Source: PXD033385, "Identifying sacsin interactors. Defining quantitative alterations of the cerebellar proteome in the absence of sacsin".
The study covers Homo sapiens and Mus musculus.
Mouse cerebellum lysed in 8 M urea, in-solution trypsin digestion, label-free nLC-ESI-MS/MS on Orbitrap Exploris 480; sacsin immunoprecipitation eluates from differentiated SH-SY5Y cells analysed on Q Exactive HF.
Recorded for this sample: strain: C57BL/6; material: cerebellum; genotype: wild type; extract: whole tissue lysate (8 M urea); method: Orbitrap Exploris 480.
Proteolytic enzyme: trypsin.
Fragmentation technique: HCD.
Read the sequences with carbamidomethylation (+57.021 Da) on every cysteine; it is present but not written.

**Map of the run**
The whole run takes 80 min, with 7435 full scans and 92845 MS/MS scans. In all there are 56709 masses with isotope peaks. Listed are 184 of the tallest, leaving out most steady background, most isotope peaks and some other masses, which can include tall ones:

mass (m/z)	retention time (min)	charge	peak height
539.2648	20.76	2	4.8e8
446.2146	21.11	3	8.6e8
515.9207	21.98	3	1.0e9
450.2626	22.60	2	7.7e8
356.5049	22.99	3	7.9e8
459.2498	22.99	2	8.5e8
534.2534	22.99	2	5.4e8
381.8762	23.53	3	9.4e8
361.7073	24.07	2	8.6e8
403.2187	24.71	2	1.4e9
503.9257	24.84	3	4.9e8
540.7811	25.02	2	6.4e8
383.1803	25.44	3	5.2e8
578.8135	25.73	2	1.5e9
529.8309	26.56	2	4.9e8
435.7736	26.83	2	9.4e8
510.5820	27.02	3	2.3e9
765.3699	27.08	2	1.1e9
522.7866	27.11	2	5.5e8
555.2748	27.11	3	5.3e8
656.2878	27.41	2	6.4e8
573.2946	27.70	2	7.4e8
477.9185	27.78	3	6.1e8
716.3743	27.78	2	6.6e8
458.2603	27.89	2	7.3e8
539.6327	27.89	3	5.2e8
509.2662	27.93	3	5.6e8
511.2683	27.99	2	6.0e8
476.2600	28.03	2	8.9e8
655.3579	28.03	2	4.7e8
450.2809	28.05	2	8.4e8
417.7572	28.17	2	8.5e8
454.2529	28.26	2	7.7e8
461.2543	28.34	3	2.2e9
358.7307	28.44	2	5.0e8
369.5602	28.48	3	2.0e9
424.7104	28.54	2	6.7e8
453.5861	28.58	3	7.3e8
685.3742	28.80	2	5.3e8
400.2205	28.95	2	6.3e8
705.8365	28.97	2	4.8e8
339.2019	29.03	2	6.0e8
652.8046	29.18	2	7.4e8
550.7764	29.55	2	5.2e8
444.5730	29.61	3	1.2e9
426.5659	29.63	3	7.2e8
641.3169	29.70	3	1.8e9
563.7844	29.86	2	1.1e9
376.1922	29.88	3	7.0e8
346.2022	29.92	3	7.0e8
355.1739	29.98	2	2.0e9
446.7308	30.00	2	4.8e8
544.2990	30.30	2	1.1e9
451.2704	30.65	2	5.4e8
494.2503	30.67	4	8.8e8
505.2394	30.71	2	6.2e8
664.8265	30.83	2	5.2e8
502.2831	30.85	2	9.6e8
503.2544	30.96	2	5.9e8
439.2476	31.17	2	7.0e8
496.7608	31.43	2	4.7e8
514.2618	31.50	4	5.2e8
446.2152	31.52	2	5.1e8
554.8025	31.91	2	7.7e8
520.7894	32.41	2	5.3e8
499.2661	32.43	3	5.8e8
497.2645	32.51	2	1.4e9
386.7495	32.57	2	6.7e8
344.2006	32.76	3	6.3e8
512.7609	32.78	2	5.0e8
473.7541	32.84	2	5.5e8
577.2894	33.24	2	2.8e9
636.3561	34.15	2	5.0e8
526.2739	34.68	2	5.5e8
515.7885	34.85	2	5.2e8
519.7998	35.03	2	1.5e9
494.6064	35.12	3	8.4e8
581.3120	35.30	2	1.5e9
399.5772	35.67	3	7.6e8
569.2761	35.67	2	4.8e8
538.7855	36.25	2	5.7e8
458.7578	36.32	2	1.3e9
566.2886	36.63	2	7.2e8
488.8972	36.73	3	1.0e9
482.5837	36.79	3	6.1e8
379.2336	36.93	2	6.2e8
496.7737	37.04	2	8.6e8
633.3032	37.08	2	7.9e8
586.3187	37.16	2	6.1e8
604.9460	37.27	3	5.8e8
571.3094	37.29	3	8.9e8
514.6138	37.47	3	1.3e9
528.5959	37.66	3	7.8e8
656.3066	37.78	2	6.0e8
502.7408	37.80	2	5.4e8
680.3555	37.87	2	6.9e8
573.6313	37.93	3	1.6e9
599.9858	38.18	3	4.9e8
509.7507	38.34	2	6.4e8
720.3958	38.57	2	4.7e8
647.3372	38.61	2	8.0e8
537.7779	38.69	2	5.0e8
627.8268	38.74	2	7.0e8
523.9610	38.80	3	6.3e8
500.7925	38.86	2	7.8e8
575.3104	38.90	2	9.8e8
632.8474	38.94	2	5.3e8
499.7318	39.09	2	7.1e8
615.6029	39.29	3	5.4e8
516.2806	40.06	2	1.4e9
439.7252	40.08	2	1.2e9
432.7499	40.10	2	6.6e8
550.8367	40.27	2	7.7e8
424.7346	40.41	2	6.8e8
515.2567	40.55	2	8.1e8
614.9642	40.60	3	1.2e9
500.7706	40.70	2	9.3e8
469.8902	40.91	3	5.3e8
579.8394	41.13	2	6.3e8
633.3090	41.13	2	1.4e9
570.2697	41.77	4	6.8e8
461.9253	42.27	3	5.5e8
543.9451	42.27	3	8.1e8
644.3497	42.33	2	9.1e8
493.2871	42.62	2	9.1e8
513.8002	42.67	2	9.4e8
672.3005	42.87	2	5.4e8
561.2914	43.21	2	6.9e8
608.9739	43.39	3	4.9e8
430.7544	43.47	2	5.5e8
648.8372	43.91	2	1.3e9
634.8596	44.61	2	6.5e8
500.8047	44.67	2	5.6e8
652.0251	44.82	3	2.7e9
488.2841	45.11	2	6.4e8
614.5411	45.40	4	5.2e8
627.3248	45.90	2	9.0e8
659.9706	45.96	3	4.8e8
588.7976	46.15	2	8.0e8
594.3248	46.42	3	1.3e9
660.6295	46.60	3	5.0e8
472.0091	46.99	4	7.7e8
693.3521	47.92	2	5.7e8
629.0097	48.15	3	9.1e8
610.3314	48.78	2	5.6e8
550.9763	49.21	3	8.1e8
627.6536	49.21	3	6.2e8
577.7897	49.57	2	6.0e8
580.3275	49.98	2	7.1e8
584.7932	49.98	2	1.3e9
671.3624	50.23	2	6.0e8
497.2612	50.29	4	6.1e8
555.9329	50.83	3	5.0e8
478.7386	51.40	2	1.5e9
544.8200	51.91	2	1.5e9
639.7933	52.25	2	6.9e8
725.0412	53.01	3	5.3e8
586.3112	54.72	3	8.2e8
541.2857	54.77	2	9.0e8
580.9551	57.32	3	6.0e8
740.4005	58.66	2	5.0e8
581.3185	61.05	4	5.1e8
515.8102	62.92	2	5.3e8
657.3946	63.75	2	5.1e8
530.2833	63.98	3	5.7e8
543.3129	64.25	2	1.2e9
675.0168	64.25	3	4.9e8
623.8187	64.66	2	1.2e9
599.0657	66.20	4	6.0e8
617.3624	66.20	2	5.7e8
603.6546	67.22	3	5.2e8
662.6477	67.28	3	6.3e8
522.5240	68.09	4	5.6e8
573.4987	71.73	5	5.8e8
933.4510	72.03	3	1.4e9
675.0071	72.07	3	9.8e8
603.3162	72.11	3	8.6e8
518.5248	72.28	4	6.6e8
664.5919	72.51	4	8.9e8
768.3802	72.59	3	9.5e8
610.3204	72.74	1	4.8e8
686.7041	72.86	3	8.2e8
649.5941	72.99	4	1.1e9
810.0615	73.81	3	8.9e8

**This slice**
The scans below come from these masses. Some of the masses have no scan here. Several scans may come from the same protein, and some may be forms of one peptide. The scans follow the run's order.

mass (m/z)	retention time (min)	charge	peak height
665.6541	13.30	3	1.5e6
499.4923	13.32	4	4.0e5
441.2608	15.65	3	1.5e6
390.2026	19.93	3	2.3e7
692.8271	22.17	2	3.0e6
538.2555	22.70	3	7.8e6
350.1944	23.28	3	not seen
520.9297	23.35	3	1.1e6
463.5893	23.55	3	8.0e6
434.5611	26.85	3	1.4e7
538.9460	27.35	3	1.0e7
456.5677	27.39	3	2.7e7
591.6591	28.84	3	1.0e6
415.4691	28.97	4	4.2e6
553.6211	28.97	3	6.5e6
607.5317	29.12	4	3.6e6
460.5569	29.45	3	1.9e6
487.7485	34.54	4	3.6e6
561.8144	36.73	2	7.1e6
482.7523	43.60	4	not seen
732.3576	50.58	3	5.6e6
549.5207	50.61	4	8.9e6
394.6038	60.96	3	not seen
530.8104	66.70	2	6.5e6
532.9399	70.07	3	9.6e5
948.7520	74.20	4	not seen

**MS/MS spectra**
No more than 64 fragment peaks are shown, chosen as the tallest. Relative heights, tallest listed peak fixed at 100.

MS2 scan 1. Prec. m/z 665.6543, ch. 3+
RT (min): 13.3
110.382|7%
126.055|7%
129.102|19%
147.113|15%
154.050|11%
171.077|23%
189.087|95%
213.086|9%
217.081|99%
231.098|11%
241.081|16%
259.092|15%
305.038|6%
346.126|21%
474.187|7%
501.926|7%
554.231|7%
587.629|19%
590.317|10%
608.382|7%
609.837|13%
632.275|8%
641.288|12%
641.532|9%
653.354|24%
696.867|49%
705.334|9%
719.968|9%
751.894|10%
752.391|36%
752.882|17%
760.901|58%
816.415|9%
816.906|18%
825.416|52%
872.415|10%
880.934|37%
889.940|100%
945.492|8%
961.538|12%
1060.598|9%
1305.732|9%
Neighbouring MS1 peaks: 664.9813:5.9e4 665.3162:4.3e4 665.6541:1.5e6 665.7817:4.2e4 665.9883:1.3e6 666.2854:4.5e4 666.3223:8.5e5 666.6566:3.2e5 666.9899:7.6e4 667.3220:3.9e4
Proposed peptide: SEEEQSSASVKKDETNVK, 0.99
From: Heterogeneous nuclear ribonucleoproteins C1/C2 (Hnrnpc, Q9Z204)
Peak labels:
147.11,y1
590.32,y5
705.33,y6
961.54,y8
1060.60,y9
609.84,y11(2+)
653.35,y12(2+)
696.87,y13(2+)
760.90,y14(2+)
825.42,y15(2+)
889.94,y16(2+)
217.08,b2
346.13,b3
129.10,y1-18
816.42,y7-17
751.89,y14-18(2+)
752.39,y14-17(2+)
816.91,y15-17(2+)
880.93,y16-18(2+)
189.09,a2
213.09,internal ET-18
231.10,internal ET
241.08,internal EE-18
259.09,internal EE

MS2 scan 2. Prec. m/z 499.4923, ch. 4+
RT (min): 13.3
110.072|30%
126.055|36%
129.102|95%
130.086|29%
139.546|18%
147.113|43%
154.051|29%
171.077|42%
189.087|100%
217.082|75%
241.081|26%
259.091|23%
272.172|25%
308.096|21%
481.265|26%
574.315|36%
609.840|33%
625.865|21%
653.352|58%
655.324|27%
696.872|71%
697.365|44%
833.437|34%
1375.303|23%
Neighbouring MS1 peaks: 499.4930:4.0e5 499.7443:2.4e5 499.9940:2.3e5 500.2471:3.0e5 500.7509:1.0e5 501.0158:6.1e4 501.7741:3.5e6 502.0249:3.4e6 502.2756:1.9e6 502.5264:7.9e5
The same neutral mass as scan 1, at another charge and at about the same time. The peaks in common include scan 1's b2, y1, y11(2+), y12(2+) and y13(2+).
Proposed peptide: SEEEQSSASVKKDETNVK, 0.90
From: Heterogeneous nuclear ribonucleoproteins C1/C2 (Hnrnpc, Q9Z204)
Peak labels:
147.11,y1
833.44,y7
481.27,y8(2+)
574.32,y10(2+)
609.84,y11(2+)
653.35,y12(2+)
696.87,y13(2+)
217.08,b2
129.10,y1-18
130.09,y1-17
189.09,a2
241.08,internal EE-18
259.09,internal EE

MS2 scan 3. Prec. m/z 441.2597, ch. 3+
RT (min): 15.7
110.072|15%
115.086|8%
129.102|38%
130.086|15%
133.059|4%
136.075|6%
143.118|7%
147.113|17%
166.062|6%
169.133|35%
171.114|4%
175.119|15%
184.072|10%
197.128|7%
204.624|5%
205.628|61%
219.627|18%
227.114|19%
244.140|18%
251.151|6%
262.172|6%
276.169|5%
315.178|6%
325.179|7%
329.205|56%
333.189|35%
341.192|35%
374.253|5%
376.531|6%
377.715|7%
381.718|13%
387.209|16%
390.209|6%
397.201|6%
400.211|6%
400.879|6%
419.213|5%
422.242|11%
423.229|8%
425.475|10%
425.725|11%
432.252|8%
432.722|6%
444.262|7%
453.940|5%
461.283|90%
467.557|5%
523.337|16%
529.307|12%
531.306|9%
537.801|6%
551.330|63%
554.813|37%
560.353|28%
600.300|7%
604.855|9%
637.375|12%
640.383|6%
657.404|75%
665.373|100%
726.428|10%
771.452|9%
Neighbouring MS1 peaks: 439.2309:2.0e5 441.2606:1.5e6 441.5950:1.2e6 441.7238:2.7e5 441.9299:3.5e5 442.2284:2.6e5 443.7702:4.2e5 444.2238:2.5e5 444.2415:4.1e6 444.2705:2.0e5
Proposed peptide: SRPPLNPVSARK, 0.99
From: Protein spire homolog 1 (Spire1, Q52KF3)
Peak labels:
147.11,y1
374.25,y3
461.28,y4
560.35,y5
657.40,y6
329.21,y6(2+)
771.45,y7
244.14,b2
341.19,b3
219.63,b4(2+)
551.33,b5
276.17,b5(2+)
665.37,b6
333.19,b6(2+)
381.72,b7(2+)
129.10,y1-18
130.09,y1-17
444.26,y4-17
640.38,y6-17
377.72,y7-17(2+)
531.31,y10-17(2+)
227.11,b2-17
422.24,b8-18(2+)
523.34,a5
637.38,a6
169.13,internal PV-28
197.13,internal PV
315.18,internal SAR

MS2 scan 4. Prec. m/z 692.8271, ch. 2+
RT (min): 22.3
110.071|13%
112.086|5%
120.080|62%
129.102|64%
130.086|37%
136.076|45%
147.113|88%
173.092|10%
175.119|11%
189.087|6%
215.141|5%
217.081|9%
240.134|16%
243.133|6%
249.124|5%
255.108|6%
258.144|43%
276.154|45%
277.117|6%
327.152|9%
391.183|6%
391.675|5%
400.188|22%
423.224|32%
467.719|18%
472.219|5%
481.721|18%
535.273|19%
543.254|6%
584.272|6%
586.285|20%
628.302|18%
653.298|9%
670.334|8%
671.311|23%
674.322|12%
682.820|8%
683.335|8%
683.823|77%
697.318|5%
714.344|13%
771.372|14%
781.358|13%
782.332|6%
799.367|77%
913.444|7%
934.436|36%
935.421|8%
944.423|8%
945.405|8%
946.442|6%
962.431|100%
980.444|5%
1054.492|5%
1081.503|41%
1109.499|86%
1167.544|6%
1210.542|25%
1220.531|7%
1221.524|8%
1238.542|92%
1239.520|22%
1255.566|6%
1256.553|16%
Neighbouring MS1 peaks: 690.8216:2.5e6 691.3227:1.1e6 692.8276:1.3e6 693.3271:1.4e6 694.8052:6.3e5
Proposed peptide: EADRAQQYFEK, 0.99
From: Formin-binding protein 1 (Fnbp1, Q80TY0)
Peak labels:
147.11,y1
276.15,y2
423.22,y3
586.29,y4
714.34,y5
913.44,y7
535.27,y8(2+)
628.30,y10(2+)
472.22,b4
543.25,b5
671.31,b6
799.37,b7
400.19,b7(2+)
962.43,b8
481.72,b8(2+)
1109.50,b9
1238.54,b10
129.10,y1-18
130.09,y1-17
258.14,y2-18
697.32,y5-17
1167.54,y9-17
584.27,y9-17(2+)
653.30,b6-18
327.15,b6-18(2+)
781.36,b7-18
391.18,b7-18(2+)
391.68,b7-17(2+)
944.42,b8-18
945.41,b8-17
1220.53,b10-18
1221.52,b10-17
173.09,a2
771.37,a7
934.44,a8
1081.50,a9
1210.54,a10
683.82,p-18(2+)
249.12,internal FE-28
277.12,internal FE
112.09,Imm-R-17
120.08,Imm-F
136.08,Imm-Y

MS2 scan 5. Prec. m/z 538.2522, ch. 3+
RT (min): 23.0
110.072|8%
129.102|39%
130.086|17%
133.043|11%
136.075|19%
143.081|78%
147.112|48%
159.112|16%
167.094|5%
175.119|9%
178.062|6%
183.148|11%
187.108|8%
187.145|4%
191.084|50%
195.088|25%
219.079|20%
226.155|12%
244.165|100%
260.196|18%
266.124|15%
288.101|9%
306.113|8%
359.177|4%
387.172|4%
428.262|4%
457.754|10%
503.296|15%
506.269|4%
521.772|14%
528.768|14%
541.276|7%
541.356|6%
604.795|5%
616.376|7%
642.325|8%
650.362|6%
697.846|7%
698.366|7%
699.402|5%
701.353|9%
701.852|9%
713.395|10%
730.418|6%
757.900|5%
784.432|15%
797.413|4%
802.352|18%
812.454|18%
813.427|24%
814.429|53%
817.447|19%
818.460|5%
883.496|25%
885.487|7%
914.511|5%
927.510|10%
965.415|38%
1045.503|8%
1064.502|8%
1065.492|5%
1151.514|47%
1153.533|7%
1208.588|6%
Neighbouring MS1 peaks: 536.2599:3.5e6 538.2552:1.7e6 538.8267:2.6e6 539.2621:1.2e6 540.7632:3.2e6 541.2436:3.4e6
Proposed peptide: SMSVYCTPTRADPK, 0.99
From: Sarcoplasmic/endoplasmic reticulum calcium ATPase 3 (Atp2a3, Q64518)
Peak labels:
147.11,y1
244.17,y2
784.43,y7
885.49,y8
1045.50,y9
1208.59,y10
604.80,y10(2+)
697.85,y12(2+)
219.08,b2
306.11,b3
129.10,y1-18
130.09,y1-17
226.16,y2-18
288.10,b3-18
387.17,b4-18
191.08,a2
541.28,internal PTRAD
133.04,Imm-C(cam)
136.08,Imm-Y

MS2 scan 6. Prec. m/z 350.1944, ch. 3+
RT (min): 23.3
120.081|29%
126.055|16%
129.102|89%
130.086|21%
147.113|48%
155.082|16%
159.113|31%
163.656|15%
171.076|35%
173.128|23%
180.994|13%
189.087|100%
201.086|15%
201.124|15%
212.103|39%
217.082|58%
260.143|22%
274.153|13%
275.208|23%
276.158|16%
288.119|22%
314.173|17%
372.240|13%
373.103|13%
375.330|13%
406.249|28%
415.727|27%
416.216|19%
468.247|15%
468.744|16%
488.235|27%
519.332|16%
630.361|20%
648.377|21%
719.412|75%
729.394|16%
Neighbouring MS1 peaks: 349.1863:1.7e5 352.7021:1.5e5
Proposed peptide: LSEAELMKK, 0.99
From: Optineurin (Optn, Q8K3K8)
Peak labels:
147.11,y1
275.21,y2
406.25,y3
519.33,y4
648.38,y5
719.41,y6
468.25,y8(2+)
201.12,b2
129.10,y1-18
130.09,y1-17
630.36,y5-18
415.73,y7-18(2+)
416.22,y7-17(2+)
173.13,a2
288.12,internal SEA
314.17,internal AEL
468.74,y8(2+) isotope

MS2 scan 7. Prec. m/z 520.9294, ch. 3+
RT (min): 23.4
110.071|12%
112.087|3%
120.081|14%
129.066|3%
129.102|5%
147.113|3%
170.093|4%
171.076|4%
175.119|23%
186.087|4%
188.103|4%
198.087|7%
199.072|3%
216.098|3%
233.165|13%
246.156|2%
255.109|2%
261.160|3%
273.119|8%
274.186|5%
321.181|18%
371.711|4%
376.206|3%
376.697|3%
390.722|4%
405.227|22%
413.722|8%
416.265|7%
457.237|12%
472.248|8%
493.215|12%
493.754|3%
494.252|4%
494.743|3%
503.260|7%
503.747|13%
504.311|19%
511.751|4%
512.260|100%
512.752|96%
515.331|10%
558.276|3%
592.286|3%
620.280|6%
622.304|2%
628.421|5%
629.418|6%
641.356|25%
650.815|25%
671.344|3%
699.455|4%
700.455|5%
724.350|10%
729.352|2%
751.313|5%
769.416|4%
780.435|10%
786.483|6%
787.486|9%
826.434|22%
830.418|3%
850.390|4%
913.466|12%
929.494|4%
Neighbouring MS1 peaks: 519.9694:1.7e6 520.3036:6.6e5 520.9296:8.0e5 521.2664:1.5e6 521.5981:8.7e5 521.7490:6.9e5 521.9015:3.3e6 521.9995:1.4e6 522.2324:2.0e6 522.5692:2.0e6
Proposed peptide: LFGQETPEQREAR, 0.99
From: Sorting nexin-4 (Snx4, Q91YJ2)
Peak labels:
175.12,y1
246.16,y2
188.10,y3(2+)
493.75,y8(2+)
558.28,y9(2+)
622.30,y10(2+)
650.82,y11(2+)
724.35,y12(2+)
261.16,b2
321.18,y5-18(2+)
233.17,a2
112.09,Imm-R-17
120.08,Imm-F
494.25,y8(2+) isotope

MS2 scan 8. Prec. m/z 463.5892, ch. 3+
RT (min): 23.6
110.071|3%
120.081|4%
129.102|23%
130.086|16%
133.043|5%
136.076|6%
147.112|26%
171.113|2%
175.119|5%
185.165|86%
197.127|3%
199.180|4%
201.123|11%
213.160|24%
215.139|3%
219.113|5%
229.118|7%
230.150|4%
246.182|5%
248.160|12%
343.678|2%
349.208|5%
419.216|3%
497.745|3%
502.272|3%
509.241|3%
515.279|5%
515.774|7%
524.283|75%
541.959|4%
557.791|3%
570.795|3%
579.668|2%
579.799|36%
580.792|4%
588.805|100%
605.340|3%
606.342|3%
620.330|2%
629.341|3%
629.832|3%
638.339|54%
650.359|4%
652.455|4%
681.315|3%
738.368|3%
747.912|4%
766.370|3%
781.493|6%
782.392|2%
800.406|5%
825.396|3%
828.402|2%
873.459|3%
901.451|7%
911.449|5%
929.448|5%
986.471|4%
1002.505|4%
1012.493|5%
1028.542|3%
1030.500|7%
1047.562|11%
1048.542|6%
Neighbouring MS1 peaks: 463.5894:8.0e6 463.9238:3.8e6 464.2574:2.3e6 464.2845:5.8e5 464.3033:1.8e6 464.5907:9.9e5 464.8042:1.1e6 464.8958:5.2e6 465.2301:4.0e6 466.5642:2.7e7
Proposed peptide: LVEPLRATCTTK, 0.99
From: Cullin-associated NEDD8-dissociated protein 1 (Cand1, Q6ZQ38)
Peak labels:
147.11,y1
248.16,y2
349.21,y3
509.24,y4
419.22,y7(2+)
1047.56,y9
524.28,y9(2+)
588.81,y10(2+)
638.34,y11(2+)
213.16,b2
129.10,y1-18
130.09,y1-17
230.15,y2-18
515.28,y9-18(2+)
515.77,y9-17(2+)
579.80,y10-18(2+)
629.83,y11-17(2+)
185.17,a2
201.12,internal VE-28
229.12,internal VE
133.04,Imm-C(cam)

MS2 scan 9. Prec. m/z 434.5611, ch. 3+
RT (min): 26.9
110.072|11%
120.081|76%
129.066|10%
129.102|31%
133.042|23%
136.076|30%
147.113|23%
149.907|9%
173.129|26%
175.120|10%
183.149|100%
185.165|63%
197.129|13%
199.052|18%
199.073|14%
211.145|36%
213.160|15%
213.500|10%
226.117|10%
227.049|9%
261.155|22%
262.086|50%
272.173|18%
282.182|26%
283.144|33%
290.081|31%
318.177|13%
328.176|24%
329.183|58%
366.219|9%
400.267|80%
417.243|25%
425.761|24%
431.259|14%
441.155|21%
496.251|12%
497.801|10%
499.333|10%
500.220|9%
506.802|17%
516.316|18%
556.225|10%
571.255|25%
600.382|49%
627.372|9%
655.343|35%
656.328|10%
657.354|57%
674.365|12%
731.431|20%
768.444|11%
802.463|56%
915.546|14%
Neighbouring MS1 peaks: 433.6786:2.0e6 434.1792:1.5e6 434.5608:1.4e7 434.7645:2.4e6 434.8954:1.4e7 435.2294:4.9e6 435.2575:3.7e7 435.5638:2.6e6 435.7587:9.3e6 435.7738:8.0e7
Proposed peptide: CEPIAMTVPRK, 0.99
From: Coronin-1A (Coro1a, O89053)
Peak labels:
147.11,y1
400.27,y3
499.33,y4
600.38,y5
731.43,y6
366.22,y6(2+)
802.46,y7
915.55,y8
506.80,y9(2+)
290.08,b2
500.22,b4
571.26,b5
129.10,y1-18
497.80,y9-18(2+)
133.04,a1
262.09,a2
282.18,internal PIA

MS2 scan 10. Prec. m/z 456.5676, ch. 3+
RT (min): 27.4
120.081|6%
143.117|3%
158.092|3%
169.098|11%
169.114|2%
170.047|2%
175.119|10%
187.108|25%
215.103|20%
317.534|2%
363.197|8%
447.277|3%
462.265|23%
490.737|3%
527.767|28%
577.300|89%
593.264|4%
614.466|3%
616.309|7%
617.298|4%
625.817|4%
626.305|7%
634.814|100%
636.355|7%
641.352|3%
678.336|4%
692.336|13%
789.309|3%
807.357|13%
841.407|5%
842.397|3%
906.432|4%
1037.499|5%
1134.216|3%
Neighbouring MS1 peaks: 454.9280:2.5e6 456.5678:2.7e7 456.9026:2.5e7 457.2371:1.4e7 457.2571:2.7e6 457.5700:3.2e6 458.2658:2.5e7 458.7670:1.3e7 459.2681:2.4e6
Proposed peptide: VDVGRYTDVSTR, 0.99
From: Thioredoxin-related transmembrane protein 2 (Tmx2, Q9D710)
Peak labels:
175.12,y1
363.20,y3
462.27,y4
577.30,y5
678.34,y6
841.41,y7
527.77,y9(2+)
634.81,y11(2+)
215.10,b2
906.43,b8
158.09,y1-17
490.74,y8-17(2+)
1037.50,y9-17
625.82,y11-18(2+)
626.31,y11-17(2+)
187.11,a2

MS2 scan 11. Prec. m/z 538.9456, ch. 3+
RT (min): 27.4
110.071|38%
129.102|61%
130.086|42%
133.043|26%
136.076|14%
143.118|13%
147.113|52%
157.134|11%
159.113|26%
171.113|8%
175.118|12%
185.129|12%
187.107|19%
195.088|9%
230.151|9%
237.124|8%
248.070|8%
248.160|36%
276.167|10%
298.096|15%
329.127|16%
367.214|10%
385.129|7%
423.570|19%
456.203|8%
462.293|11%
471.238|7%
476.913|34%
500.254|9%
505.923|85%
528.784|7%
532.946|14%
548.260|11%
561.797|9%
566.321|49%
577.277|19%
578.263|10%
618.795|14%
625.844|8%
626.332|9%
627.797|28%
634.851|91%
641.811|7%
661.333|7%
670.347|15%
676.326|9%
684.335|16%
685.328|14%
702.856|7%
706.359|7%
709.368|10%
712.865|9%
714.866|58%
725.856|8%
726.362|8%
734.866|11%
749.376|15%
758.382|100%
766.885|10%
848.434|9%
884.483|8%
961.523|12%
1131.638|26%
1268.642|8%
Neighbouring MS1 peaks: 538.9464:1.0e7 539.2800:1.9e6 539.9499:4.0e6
Proposed peptide: VSCHGLLDRDTLTK, 0.99
From: Copine-6 (Cpne6, Q9Z140)
Peak labels:
147.11,y1
248.16,y2
462.29,y4
367.21,y6(2+)
961.52,y8
1131.64,y10
566.32,y10(2+)
634.85,y11(2+)
423.57,y11(3+)
714.87,y12(2+)
476.91,y12(3+)
758.38,y13(2+)
505.92,y13(3+)
187.11,b2
577.28,b10(2+)
627.80,b11(2+)
684.34,b12(2+)
734.87,b13(2+)
129.10,y1-18
130.09,y1-17
230.15,y2-18
625.84,y11-18(2+)
626.33,y11-17(2+)
706.36,y12-17(2+)
329.13,b3-18
749.38,b7-18
618.80,b11-18(2+)
725.86,b13-18(2+)
159.11,a2
532.95,p-18(3+)
143.12,internal GL-28
171.11,internal GL
195.09,internal HG
248.07,internal SC
298.10,internal CH
385.13,internal SCH
110.07,Imm-H
133.04,Imm-C(cam)
726.36,b13-18(2+) isotope

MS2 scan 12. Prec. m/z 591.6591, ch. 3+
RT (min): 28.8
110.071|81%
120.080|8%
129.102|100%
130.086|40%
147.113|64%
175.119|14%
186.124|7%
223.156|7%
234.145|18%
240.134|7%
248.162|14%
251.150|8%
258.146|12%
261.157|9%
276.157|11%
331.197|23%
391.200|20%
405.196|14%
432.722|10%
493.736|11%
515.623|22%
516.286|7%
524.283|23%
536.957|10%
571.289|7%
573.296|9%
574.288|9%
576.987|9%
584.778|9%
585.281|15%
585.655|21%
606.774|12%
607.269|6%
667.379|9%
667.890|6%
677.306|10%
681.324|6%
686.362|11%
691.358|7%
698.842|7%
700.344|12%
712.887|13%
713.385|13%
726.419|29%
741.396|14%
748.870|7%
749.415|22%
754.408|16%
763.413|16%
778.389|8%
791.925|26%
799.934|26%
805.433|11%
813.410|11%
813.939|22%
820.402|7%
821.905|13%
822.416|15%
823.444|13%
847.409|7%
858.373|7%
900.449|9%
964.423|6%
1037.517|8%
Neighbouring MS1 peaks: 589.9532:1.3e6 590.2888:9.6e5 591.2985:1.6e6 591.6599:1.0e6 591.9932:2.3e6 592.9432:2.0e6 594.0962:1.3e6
Relative to scan 8, the neutral mass is about 384.21 Da heavier. Recurring here: that scan's y1, y2 and y9(2+).
Proposed peptide: LDRLVEPLRATCTTK, 0.90
From: Cullin-associated NEDD8-dissociated protein 1 (Cand1, Q6ZQ38)
Peak labels:
147.11,y1
248.16,y2
681.32,y6
524.28,y9(2+)
515.62,y13(3+)
726.42,b6
712.89,b12(2+)
763.41,b13(2+)
813.94,b14(2+)
129.10,y1-18
130.09,y1-17
331.20,y3-18
820.40,y7-17
686.36,y12-17(2+)
754.41,b13-18(2+)
805.43,b14-17(2+)
585.66,p-18(3+)
713.39,b12(2+) isotope

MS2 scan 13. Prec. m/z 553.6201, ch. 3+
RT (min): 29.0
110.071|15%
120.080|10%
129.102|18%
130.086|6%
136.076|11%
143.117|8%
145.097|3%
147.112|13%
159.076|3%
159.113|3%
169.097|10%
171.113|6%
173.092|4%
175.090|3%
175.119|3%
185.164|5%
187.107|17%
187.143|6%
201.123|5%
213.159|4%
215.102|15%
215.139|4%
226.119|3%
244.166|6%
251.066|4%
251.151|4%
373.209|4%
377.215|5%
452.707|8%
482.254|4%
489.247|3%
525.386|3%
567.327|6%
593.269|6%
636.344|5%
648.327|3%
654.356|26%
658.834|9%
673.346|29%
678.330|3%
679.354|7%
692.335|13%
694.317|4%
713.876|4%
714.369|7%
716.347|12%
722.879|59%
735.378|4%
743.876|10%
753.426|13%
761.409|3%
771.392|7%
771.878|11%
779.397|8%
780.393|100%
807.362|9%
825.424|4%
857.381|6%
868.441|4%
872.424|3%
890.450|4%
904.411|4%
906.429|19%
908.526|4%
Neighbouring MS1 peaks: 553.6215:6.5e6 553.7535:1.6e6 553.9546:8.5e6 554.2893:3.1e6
Relative to scan 10, this peptide measures about 291.16 Da heavier. Recurring here: that scan's b2 and b8. Shifted by that mass, divided by the ion's charge: scan 10's y3 to 654.36 (y5 here), y4 to 753.43 (y6 here), y9(2+) to 673.35 (y11(2+) here), y11(2+) to 780.39 (y13(2+) here).
Proposed peptide: VDVGRYTDVSTRYK, 0.99
From: Thioredoxin-related transmembrane protein 2 (Tmx2, Q9D710)
Peak labels:
147.11,y1
567.33,y4
654.36,y5
753.43,y6
377.22,y6(2+)
673.35,y11(2+)
722.88,y12(2+)
482.25,y12(3+)
780.39,y13(2+)
215.10,b2
906.43,b8
129.10,y1-18
130.09,y1-17
636.34,y5-18
713.88,y12-18(2+)
714.37,y12-17(2+)
771.39,y13-18(2+)
771.88,y13-17(2+)
187.11,a2
136.08,Imm-Y

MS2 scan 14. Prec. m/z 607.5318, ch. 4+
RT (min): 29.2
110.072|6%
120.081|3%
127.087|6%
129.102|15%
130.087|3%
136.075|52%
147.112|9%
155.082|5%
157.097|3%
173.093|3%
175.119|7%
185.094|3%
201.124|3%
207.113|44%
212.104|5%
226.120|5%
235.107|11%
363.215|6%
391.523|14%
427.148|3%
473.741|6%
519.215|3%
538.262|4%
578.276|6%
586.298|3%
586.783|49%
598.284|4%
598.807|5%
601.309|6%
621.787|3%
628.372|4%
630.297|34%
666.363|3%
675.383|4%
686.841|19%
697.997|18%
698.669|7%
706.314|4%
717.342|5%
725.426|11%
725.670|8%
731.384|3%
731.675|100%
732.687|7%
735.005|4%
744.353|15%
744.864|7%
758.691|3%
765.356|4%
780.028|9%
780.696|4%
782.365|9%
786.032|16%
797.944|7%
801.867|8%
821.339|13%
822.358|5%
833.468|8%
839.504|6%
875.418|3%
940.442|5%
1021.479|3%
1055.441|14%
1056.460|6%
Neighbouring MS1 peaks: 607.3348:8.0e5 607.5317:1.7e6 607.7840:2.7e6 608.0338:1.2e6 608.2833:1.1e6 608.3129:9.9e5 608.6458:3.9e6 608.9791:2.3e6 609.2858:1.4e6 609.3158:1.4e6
Proposed peptide: AYTGREFDDLSPEQQRQACR, 0.99
From: Sarcoplasmic/endoplasmic reticulum calcium ATPase 3 (Atp2a3, Q64518)
Peak labels:
175.12,y1
473.74,y7(2+)
538.26,y8(2+)
586.78,y9(2+)
391.52,y9(3+)
630.30,y10(2+)
686.84,y11(2+)
744.35,y12(2+)
801.87,y13(2+)
698.00,y17(3+)
731.68,y18(3+)
786.03,y19(3+)
235.11,b2
1055.44,b9
578.28,y9-17(2+)
621.79,y10-17(2+)
519.22,b9-18(2+)
207.11,a2
157.10,internal SP-28
185.09,internal SP
201.12,internal LS
120.08,Imm-F
136.08,Imm-Y

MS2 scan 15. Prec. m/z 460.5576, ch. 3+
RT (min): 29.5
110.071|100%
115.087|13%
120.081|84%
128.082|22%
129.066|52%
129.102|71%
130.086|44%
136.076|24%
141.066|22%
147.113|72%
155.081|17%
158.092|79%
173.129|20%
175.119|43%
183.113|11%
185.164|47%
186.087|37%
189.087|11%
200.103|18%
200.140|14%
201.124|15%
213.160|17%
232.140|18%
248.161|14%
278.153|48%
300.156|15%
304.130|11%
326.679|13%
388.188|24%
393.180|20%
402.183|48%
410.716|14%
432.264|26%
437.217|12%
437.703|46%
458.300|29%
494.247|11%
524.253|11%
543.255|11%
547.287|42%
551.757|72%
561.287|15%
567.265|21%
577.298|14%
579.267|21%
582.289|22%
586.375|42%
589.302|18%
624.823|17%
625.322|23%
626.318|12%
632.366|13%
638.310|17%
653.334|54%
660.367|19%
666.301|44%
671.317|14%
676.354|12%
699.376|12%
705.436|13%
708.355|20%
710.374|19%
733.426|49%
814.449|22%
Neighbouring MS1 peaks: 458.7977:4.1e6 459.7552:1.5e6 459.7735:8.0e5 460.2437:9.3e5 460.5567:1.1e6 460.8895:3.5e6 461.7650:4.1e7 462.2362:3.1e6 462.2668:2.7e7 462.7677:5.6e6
Proposed peptide: RSGMFSHALDMK, 0.99
From: Acetyl-coenzyme A transporter 1 (Slc33a1, Q99J27)
Peak labels:
147.11,y1
278.15,y2
393.18,y3
577.30,y5
579.27,b5
666.30,b6
402.18,b7(2+)
437.70,b8(2+)
494.25,b9(2+)
551.76,b10(2+)
129.10,y1-18
130.09,y1-17
638.31,a6
300.16,internal ALD
437.22,internal HALD
110.07,Imm-H
120.08,Imm-F

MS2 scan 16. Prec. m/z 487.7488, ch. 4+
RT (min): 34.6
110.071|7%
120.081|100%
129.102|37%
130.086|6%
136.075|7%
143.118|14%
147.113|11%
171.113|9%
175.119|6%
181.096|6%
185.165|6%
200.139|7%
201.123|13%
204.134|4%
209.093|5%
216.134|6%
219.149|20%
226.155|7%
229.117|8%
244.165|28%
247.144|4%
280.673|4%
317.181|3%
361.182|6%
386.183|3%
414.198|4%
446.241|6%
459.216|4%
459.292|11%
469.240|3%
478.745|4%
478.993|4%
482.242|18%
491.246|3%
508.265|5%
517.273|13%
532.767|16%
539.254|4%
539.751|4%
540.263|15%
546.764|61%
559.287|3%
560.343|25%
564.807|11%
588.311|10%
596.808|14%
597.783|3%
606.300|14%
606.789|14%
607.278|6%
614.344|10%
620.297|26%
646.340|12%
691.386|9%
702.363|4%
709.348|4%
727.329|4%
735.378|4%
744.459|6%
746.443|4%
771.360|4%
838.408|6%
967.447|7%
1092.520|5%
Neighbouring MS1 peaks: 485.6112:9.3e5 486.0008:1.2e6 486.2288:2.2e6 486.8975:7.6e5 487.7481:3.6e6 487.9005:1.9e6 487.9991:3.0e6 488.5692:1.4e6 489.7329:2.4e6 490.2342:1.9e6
Proposed peptide: EPLSHRFNEFMTSKPK, 0.90
From: Formin-binding protein 1 (Fnbp1, Q80TY0)
Peak labels:
147.11,y1
244.17,y2
459.29,y4
560.34,y5
280.67,y5(2+)
691.39,y6
361.18,y9(3+)
491.25,b8(2+)
129.10,y1-18
130.09,y1-17
226.16,y2-18
209.09,b2-18
702.36,b6-18
482.24,b8-18(2+)
1092.52,b9-18
546.76,b9-18(2+)
620.30,b10-18(2+)
201.12,internal LS
216.13,internal SK
317.18,internal TSK
110.07,Imm-H
120.08,Imm-F

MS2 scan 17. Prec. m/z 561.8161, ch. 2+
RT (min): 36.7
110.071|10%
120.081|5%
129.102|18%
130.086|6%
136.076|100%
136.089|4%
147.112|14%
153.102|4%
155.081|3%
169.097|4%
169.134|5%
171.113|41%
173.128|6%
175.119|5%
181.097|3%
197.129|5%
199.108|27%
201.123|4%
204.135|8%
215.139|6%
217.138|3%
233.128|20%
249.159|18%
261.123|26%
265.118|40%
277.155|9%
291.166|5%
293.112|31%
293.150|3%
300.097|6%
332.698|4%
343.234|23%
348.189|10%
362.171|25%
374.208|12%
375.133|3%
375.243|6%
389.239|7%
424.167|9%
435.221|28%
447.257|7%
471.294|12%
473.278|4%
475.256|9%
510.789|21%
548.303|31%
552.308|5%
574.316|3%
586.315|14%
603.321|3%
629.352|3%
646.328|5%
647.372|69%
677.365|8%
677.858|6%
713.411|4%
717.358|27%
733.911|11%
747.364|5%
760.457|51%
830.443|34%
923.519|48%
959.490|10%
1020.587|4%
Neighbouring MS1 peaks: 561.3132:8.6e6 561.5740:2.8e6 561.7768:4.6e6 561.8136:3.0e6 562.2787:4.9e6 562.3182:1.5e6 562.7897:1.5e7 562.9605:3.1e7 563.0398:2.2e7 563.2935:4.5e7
Proposed peptide: TPYIVLSGSGK selected as M+1, 0.90
From: U4/U6.U5 tri-snRNP-associated protein 1 (Sart1, Q9Z315)
Peak labels:
147.11,y1
204.14,y2
291.17,y3
348.19,y4
435.22,y5
548.30,y6
647.37,y7
760.46,y8
923.52,y9
510.79,y10(2+)
199.11,b2
362.17,b3
475.26,b4
574.32,b5
129.10,y1-18
130.09,y1-17
181.10,b2-18
171.11,a2
447.26,a4
552.31,p-18(2+)
173.13,internal LS-28
201.12,internal LS
233.13,internal PY-28
249.16,internal YI-28
261.12,internal PY
277.16,internal YI
374.21,internal PYI
473.28,internal PYIV
136.08,Imm-Y
Probably co-isolated: YEIMDGAPVK, charge 2, m/z 561.78; its peaks: b2 293.11, y3 343.23, y5 471.29, y6 586.32, y7 717.36, y8 830.44, y9 959.49

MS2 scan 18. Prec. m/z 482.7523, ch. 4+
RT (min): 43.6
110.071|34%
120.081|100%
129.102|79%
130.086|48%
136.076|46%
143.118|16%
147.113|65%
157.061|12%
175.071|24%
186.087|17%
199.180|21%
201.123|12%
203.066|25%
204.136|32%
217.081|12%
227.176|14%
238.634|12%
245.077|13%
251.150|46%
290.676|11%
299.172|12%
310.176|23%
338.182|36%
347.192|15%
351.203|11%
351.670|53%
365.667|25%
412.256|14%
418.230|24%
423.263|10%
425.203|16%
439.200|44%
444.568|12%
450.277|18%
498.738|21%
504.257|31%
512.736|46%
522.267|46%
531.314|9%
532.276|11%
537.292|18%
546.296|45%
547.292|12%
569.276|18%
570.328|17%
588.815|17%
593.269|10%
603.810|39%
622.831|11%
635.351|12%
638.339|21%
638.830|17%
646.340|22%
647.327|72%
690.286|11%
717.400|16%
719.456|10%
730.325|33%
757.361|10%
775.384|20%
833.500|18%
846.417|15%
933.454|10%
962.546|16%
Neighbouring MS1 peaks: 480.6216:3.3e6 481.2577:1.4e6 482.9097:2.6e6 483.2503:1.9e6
Proposed peptide: LHSPSLSDEENLRVFGK, 0.99
From: 6-pyruvoyl tetrahydrobiopterin synthase (Pts, Q9R1Z7)
Peak labels:
147.11,y1
204.14,y2
351.20,y3
719.46,y6
833.50,y7
962.55,y8
546.30,y9(2+)
603.81,y10(2+)
647.33,y11(2+)
251.15,b2
338.18,b3
522.27,b5
635.35,b6
129.10,y1-18
130.09,y1-17
537.29,y9-18(2+)
504.26,b5-18
175.07,internal SD-28
201.12,internal SL
203.07,internal SD
217.08,internal DE-28
245.08,internal DE
110.07,Imm-H
120.08,Imm-F

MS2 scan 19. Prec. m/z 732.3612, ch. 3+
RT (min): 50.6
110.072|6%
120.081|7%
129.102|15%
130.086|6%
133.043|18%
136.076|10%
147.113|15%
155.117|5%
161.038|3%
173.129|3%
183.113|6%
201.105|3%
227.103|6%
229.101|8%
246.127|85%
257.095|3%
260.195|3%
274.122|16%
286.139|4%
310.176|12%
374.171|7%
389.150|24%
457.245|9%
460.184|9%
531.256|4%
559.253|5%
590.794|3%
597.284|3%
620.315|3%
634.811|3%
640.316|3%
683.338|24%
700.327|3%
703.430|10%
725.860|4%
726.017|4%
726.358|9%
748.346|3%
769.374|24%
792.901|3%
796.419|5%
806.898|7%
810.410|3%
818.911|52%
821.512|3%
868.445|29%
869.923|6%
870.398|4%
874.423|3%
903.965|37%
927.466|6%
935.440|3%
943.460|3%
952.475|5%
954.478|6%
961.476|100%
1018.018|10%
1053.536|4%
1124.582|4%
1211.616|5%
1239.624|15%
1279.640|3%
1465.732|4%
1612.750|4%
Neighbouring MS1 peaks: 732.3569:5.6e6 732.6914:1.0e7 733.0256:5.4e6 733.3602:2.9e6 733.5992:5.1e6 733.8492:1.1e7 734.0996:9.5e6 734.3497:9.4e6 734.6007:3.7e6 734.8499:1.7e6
Proposed peptide: CLDAVVSTRHEMLPEFYK, 0.99
From: Cullin-associated NEDD8-dissociated protein 1 (Cand1, Q6ZQ38)
Peak labels:
147.11,y1
310.18,y2
457.25,y3
683.34,y5
796.42,y6
927.47,y7
597.28,y9(2+)
725.86,y11(2+)
769.37,y12(2+)
818.91,y13(2+)
868.45,y14(2+)
903.97,y15(2+)
961.48,y16(2+)
1018.02,y17(2+)
274.12,b2
389.15,b3
460.18,b4
559.25,b5
634.81,b11(2+)
700.33,b12(2+)
869.92,b15(2+)
943.46,b16(2+)
129.10,y1-18
130.09,y1-17
952.48,y16-18(2+)
640.32,b6-18
133.04,a1
246.13,a2
531.26,a5
726.36,p-18(3+)
227.10,internal PE
286.14,internal DAV
374.17,internal PEF
110.07,Imm-H
120.08,Imm-F
136.08,Imm-Y

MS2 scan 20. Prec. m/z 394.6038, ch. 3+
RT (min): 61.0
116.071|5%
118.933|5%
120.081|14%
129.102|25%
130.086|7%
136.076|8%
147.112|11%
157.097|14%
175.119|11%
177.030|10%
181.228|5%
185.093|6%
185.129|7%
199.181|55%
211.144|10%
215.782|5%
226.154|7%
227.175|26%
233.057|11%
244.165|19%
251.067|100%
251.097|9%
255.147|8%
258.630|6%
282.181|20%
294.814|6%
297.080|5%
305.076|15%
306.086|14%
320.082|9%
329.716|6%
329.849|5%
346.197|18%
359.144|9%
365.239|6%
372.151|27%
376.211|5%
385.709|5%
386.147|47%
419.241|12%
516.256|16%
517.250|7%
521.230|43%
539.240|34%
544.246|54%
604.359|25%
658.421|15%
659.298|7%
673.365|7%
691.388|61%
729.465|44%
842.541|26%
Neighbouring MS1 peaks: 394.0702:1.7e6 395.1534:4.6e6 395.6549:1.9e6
Proposed peptide: LLILALERLK, 0.99
From: Pre-mRNA-processing-splicing factor 8 (Prpf8, Q99PV0)
Peak labels:
147.11,y1
658.42,y5
329.72,y5(2+)
729.47,y6
365.24,y6(2+)
842.54,y7
227.18,b2
129.10,y1-18
130.09,y1-17
199.18,a2

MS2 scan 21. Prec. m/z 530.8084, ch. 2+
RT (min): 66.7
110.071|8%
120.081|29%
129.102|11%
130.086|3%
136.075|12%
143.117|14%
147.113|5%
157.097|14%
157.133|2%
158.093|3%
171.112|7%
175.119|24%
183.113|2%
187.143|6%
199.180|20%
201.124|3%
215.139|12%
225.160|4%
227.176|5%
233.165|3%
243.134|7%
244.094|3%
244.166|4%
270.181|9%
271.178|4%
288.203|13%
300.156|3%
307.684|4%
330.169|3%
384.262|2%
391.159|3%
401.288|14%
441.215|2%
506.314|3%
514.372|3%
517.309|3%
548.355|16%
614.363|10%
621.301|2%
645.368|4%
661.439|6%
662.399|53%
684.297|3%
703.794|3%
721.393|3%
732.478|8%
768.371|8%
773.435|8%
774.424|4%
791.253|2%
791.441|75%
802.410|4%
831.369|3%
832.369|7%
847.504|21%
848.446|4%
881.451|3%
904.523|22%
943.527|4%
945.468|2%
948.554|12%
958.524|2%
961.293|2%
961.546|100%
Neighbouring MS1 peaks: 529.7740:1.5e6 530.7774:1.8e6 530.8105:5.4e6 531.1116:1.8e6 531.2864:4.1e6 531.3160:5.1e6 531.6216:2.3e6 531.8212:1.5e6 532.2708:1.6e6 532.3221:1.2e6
Proposed peptide: VGLENFLLR, 0.99
From: Sorting nexin-4 (Snx4, Q91YJ2)
Peak labels:
175.12,y1
288.20,y2
401.29,y3
548.36,y4
662.40,y5
791.44,y6
904.52,y7
961.55,y8
157.10,b2
270.18,b3
158.09,y1-17
271.18,y2-17
384.26,y3-17
645.37,y5-17
773.44,y6-18
129.10,a2
143.12,internal GL-28
171.11,internal GL
199.18,internal LL-28
215.14,internal LE-28
227.18,internal LL
243.13,internal LE
244.09,internal EN
300.16,internal GLE
391.16,internal ENF
120.08,Imm-F

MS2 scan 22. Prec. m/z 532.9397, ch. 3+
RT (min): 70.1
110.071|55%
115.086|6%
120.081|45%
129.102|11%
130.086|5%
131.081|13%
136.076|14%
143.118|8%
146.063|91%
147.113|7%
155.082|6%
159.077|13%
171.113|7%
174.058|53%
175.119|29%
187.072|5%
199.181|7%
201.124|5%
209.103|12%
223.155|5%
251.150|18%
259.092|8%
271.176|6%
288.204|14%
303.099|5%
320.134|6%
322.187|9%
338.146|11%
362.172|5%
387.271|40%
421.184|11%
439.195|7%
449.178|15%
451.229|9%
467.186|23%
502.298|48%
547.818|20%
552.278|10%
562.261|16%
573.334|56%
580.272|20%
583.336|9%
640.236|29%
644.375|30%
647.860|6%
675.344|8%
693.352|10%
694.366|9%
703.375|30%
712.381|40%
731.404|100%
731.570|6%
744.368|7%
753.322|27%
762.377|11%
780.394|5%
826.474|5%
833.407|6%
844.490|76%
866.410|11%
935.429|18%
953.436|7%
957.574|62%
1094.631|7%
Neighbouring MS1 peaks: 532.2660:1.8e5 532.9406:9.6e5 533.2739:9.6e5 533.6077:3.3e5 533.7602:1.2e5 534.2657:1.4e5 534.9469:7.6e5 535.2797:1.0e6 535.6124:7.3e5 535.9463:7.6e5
Proposed peptide: (+42.01)-MEEAHLLSAADVLR, 0.99
From: Sarcoplasmic/endoplasmic reticulum calcium ATPase 3 (Atp2a3, Q64518)
Peak labels:
175.12,y1
288.20,y2
387.27,y3
502.30,y4
573.33,y5
644.38,y6
731.40,y7
844.49,y8
957.57,y9
1094.63,y10
547.82,y10(2+)
583.34,y11(2+)
647.86,y12(2+)
712.38,y13(2+)
174.06,b1
303.10,b2
640.24,b5
753.32,b6
866.41,b7
953.44,b8
271.18,y2-17
826.47,y8-18
703.38,y13-18(2+)
935.43,b8-18
146.06,a1
131.08,internal SA-28
159.08,internal SA
187.07,internal AD
201.12,internal LS
209.10,internal AH
223.16,internal HL-28
251.15,internal HL
259.09,internal EE
320.13,internal EAH-18
322.19,internal AHL
338.15,internal EAH
451.23,internal EAHL
467.19,internal EEAH
110.07,Imm-H

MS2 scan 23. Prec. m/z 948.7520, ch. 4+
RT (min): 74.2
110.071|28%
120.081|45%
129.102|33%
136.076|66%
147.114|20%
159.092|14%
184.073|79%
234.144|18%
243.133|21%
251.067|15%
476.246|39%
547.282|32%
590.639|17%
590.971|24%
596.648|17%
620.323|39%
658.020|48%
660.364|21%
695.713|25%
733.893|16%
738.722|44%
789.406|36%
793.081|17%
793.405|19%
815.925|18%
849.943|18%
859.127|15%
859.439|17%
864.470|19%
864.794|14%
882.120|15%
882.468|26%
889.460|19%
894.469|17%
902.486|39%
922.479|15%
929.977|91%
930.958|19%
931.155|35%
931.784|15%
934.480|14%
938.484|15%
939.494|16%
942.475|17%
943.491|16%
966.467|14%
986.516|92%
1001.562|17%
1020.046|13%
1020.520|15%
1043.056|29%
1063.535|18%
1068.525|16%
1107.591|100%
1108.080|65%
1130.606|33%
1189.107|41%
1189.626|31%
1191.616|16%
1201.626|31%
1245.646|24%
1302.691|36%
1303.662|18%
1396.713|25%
Proposed peptide: TRTTSHGRVGATAAVYSAAILEYLTAEVLELAGNASK, 0.99
From: Histone H2A.V (H2az2, Q3THW5)
Peak labels:
147.11,y1
234.14,y2
476.25,y5
660.36,y7
789.41,y8
902.49,y9
1001.56,y10
1130.61,y11
1201.63,y12
1302.69,y13
547.28,b5
733.89,b15(2+)
894.47,b18(2+)
596.65,b18(3+)
929.98,b19(2+)
620.32,b19(3+)
986.52,b20(2+)
658.02,b20(3+)
1043.06,b21(2+)
695.71,b21(3+)
1107.59,b22(2+)
738.72,b22(3+)
1189.11,b23(2+)
793.08,b23(3+)
1245.65,b24(2+)
864.47,b25(3+)
931.16,b27(3+)
129.10,y1-18
849.94,b17-18(2+)
243.13,internal LE
110.07,Imm-H
136.08,Imm-Y

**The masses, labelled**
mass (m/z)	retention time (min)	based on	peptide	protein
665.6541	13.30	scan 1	SEEEQSSASVKKDETNVK	Hnrnpc
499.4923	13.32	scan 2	SEEEQSSASVKKDETNVK	Hnrnpc
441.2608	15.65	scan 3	SRPPLNPVSARK	Spire1
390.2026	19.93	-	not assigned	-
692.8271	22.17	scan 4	EADRAQQYFEK	Fnbp1
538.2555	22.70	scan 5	SMSVYCTPTRADPK	Atp2a3
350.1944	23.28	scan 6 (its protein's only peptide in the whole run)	LSEAELMKK	Optn (rests on one peptide)
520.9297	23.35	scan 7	LFGQETPEQREAR	Snx4
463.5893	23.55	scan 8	LVEPLRATCTTK	Cand1
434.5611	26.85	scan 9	CEPIAMTVPRK	Coro1a
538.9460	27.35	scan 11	VSCHGLLDRDTLTK	Cpne6
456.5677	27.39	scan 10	VDVGRYTDVSTR	Tmx2
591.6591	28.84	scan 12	LDRLVEPLRATCTTK	Cand1
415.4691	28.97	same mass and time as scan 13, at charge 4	VDVGRYTDVSTRYK	Tmx2
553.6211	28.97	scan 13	VDVGRYTDVSTRYK	Tmx2
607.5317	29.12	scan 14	AYTGREFDDLSPEQQRQACR	Atp2a3
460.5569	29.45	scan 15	RSGMFSHALDMK	Slc33a1
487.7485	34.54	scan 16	EPLSHRFNEFMTSKPK	Fnbp1
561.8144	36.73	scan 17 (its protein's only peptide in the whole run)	TPYIVLSGSGK selected as M+1	Sart1 (rests on one peptide)
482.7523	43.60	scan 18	LHSPSLSDEENLRVFGK	Pts
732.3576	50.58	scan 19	CLDAVVSTRHEMLPEFYK	Cand1
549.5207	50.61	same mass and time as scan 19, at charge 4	CLDAVVSTRHEMLPEFYK	Cand1
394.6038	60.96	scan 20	LLILALERLK	Prpf8
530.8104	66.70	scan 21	VGLENFLLR	Snx4
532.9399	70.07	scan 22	(+42.01)-MEEAHLLSAADVLR	Atp2a3
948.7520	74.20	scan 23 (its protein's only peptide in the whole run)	TRTTSHGRVGATAAVYSAAILEYLTAEVLELAGNASK	H2az2 (rests on one peptide)

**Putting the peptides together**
- Scans 4 and 16: 2 peptides of Formin-binding protein 1 (Fnbp1, Q80TY0). These scans cover residues 147-157 and 364-379 of its 616 residues.
- Scans 5, 14 and 22: 3 peptides of Sarcoplasmic/endoplasmic reticulum calcium ATPase 3 (Atp2a3, Q64518). These scans cover residues 1-14, 493-506 and 652-671 of its 999 residues.
- Scans 7 and 21: 2 peptides of Sorting nexin-4 (Snx4, Q91YJ2). These scans cover residues 156-164 and 362-374 of its 450 residues.
- Scans 8, 12 and 19: 3 peptides of Cullin-associated NEDD8-dissociated protein 1 (Cand1, Q6ZQ38). These scans cover residues 356-373 and 1142-1156 of its 1230 residues.
- Scans 10 and 13: 2 peptides of Thioredoxin-related transmembrane protein 2 (Tmx2, Q9D710). These scans cover residues 194-207 of its 295 residues.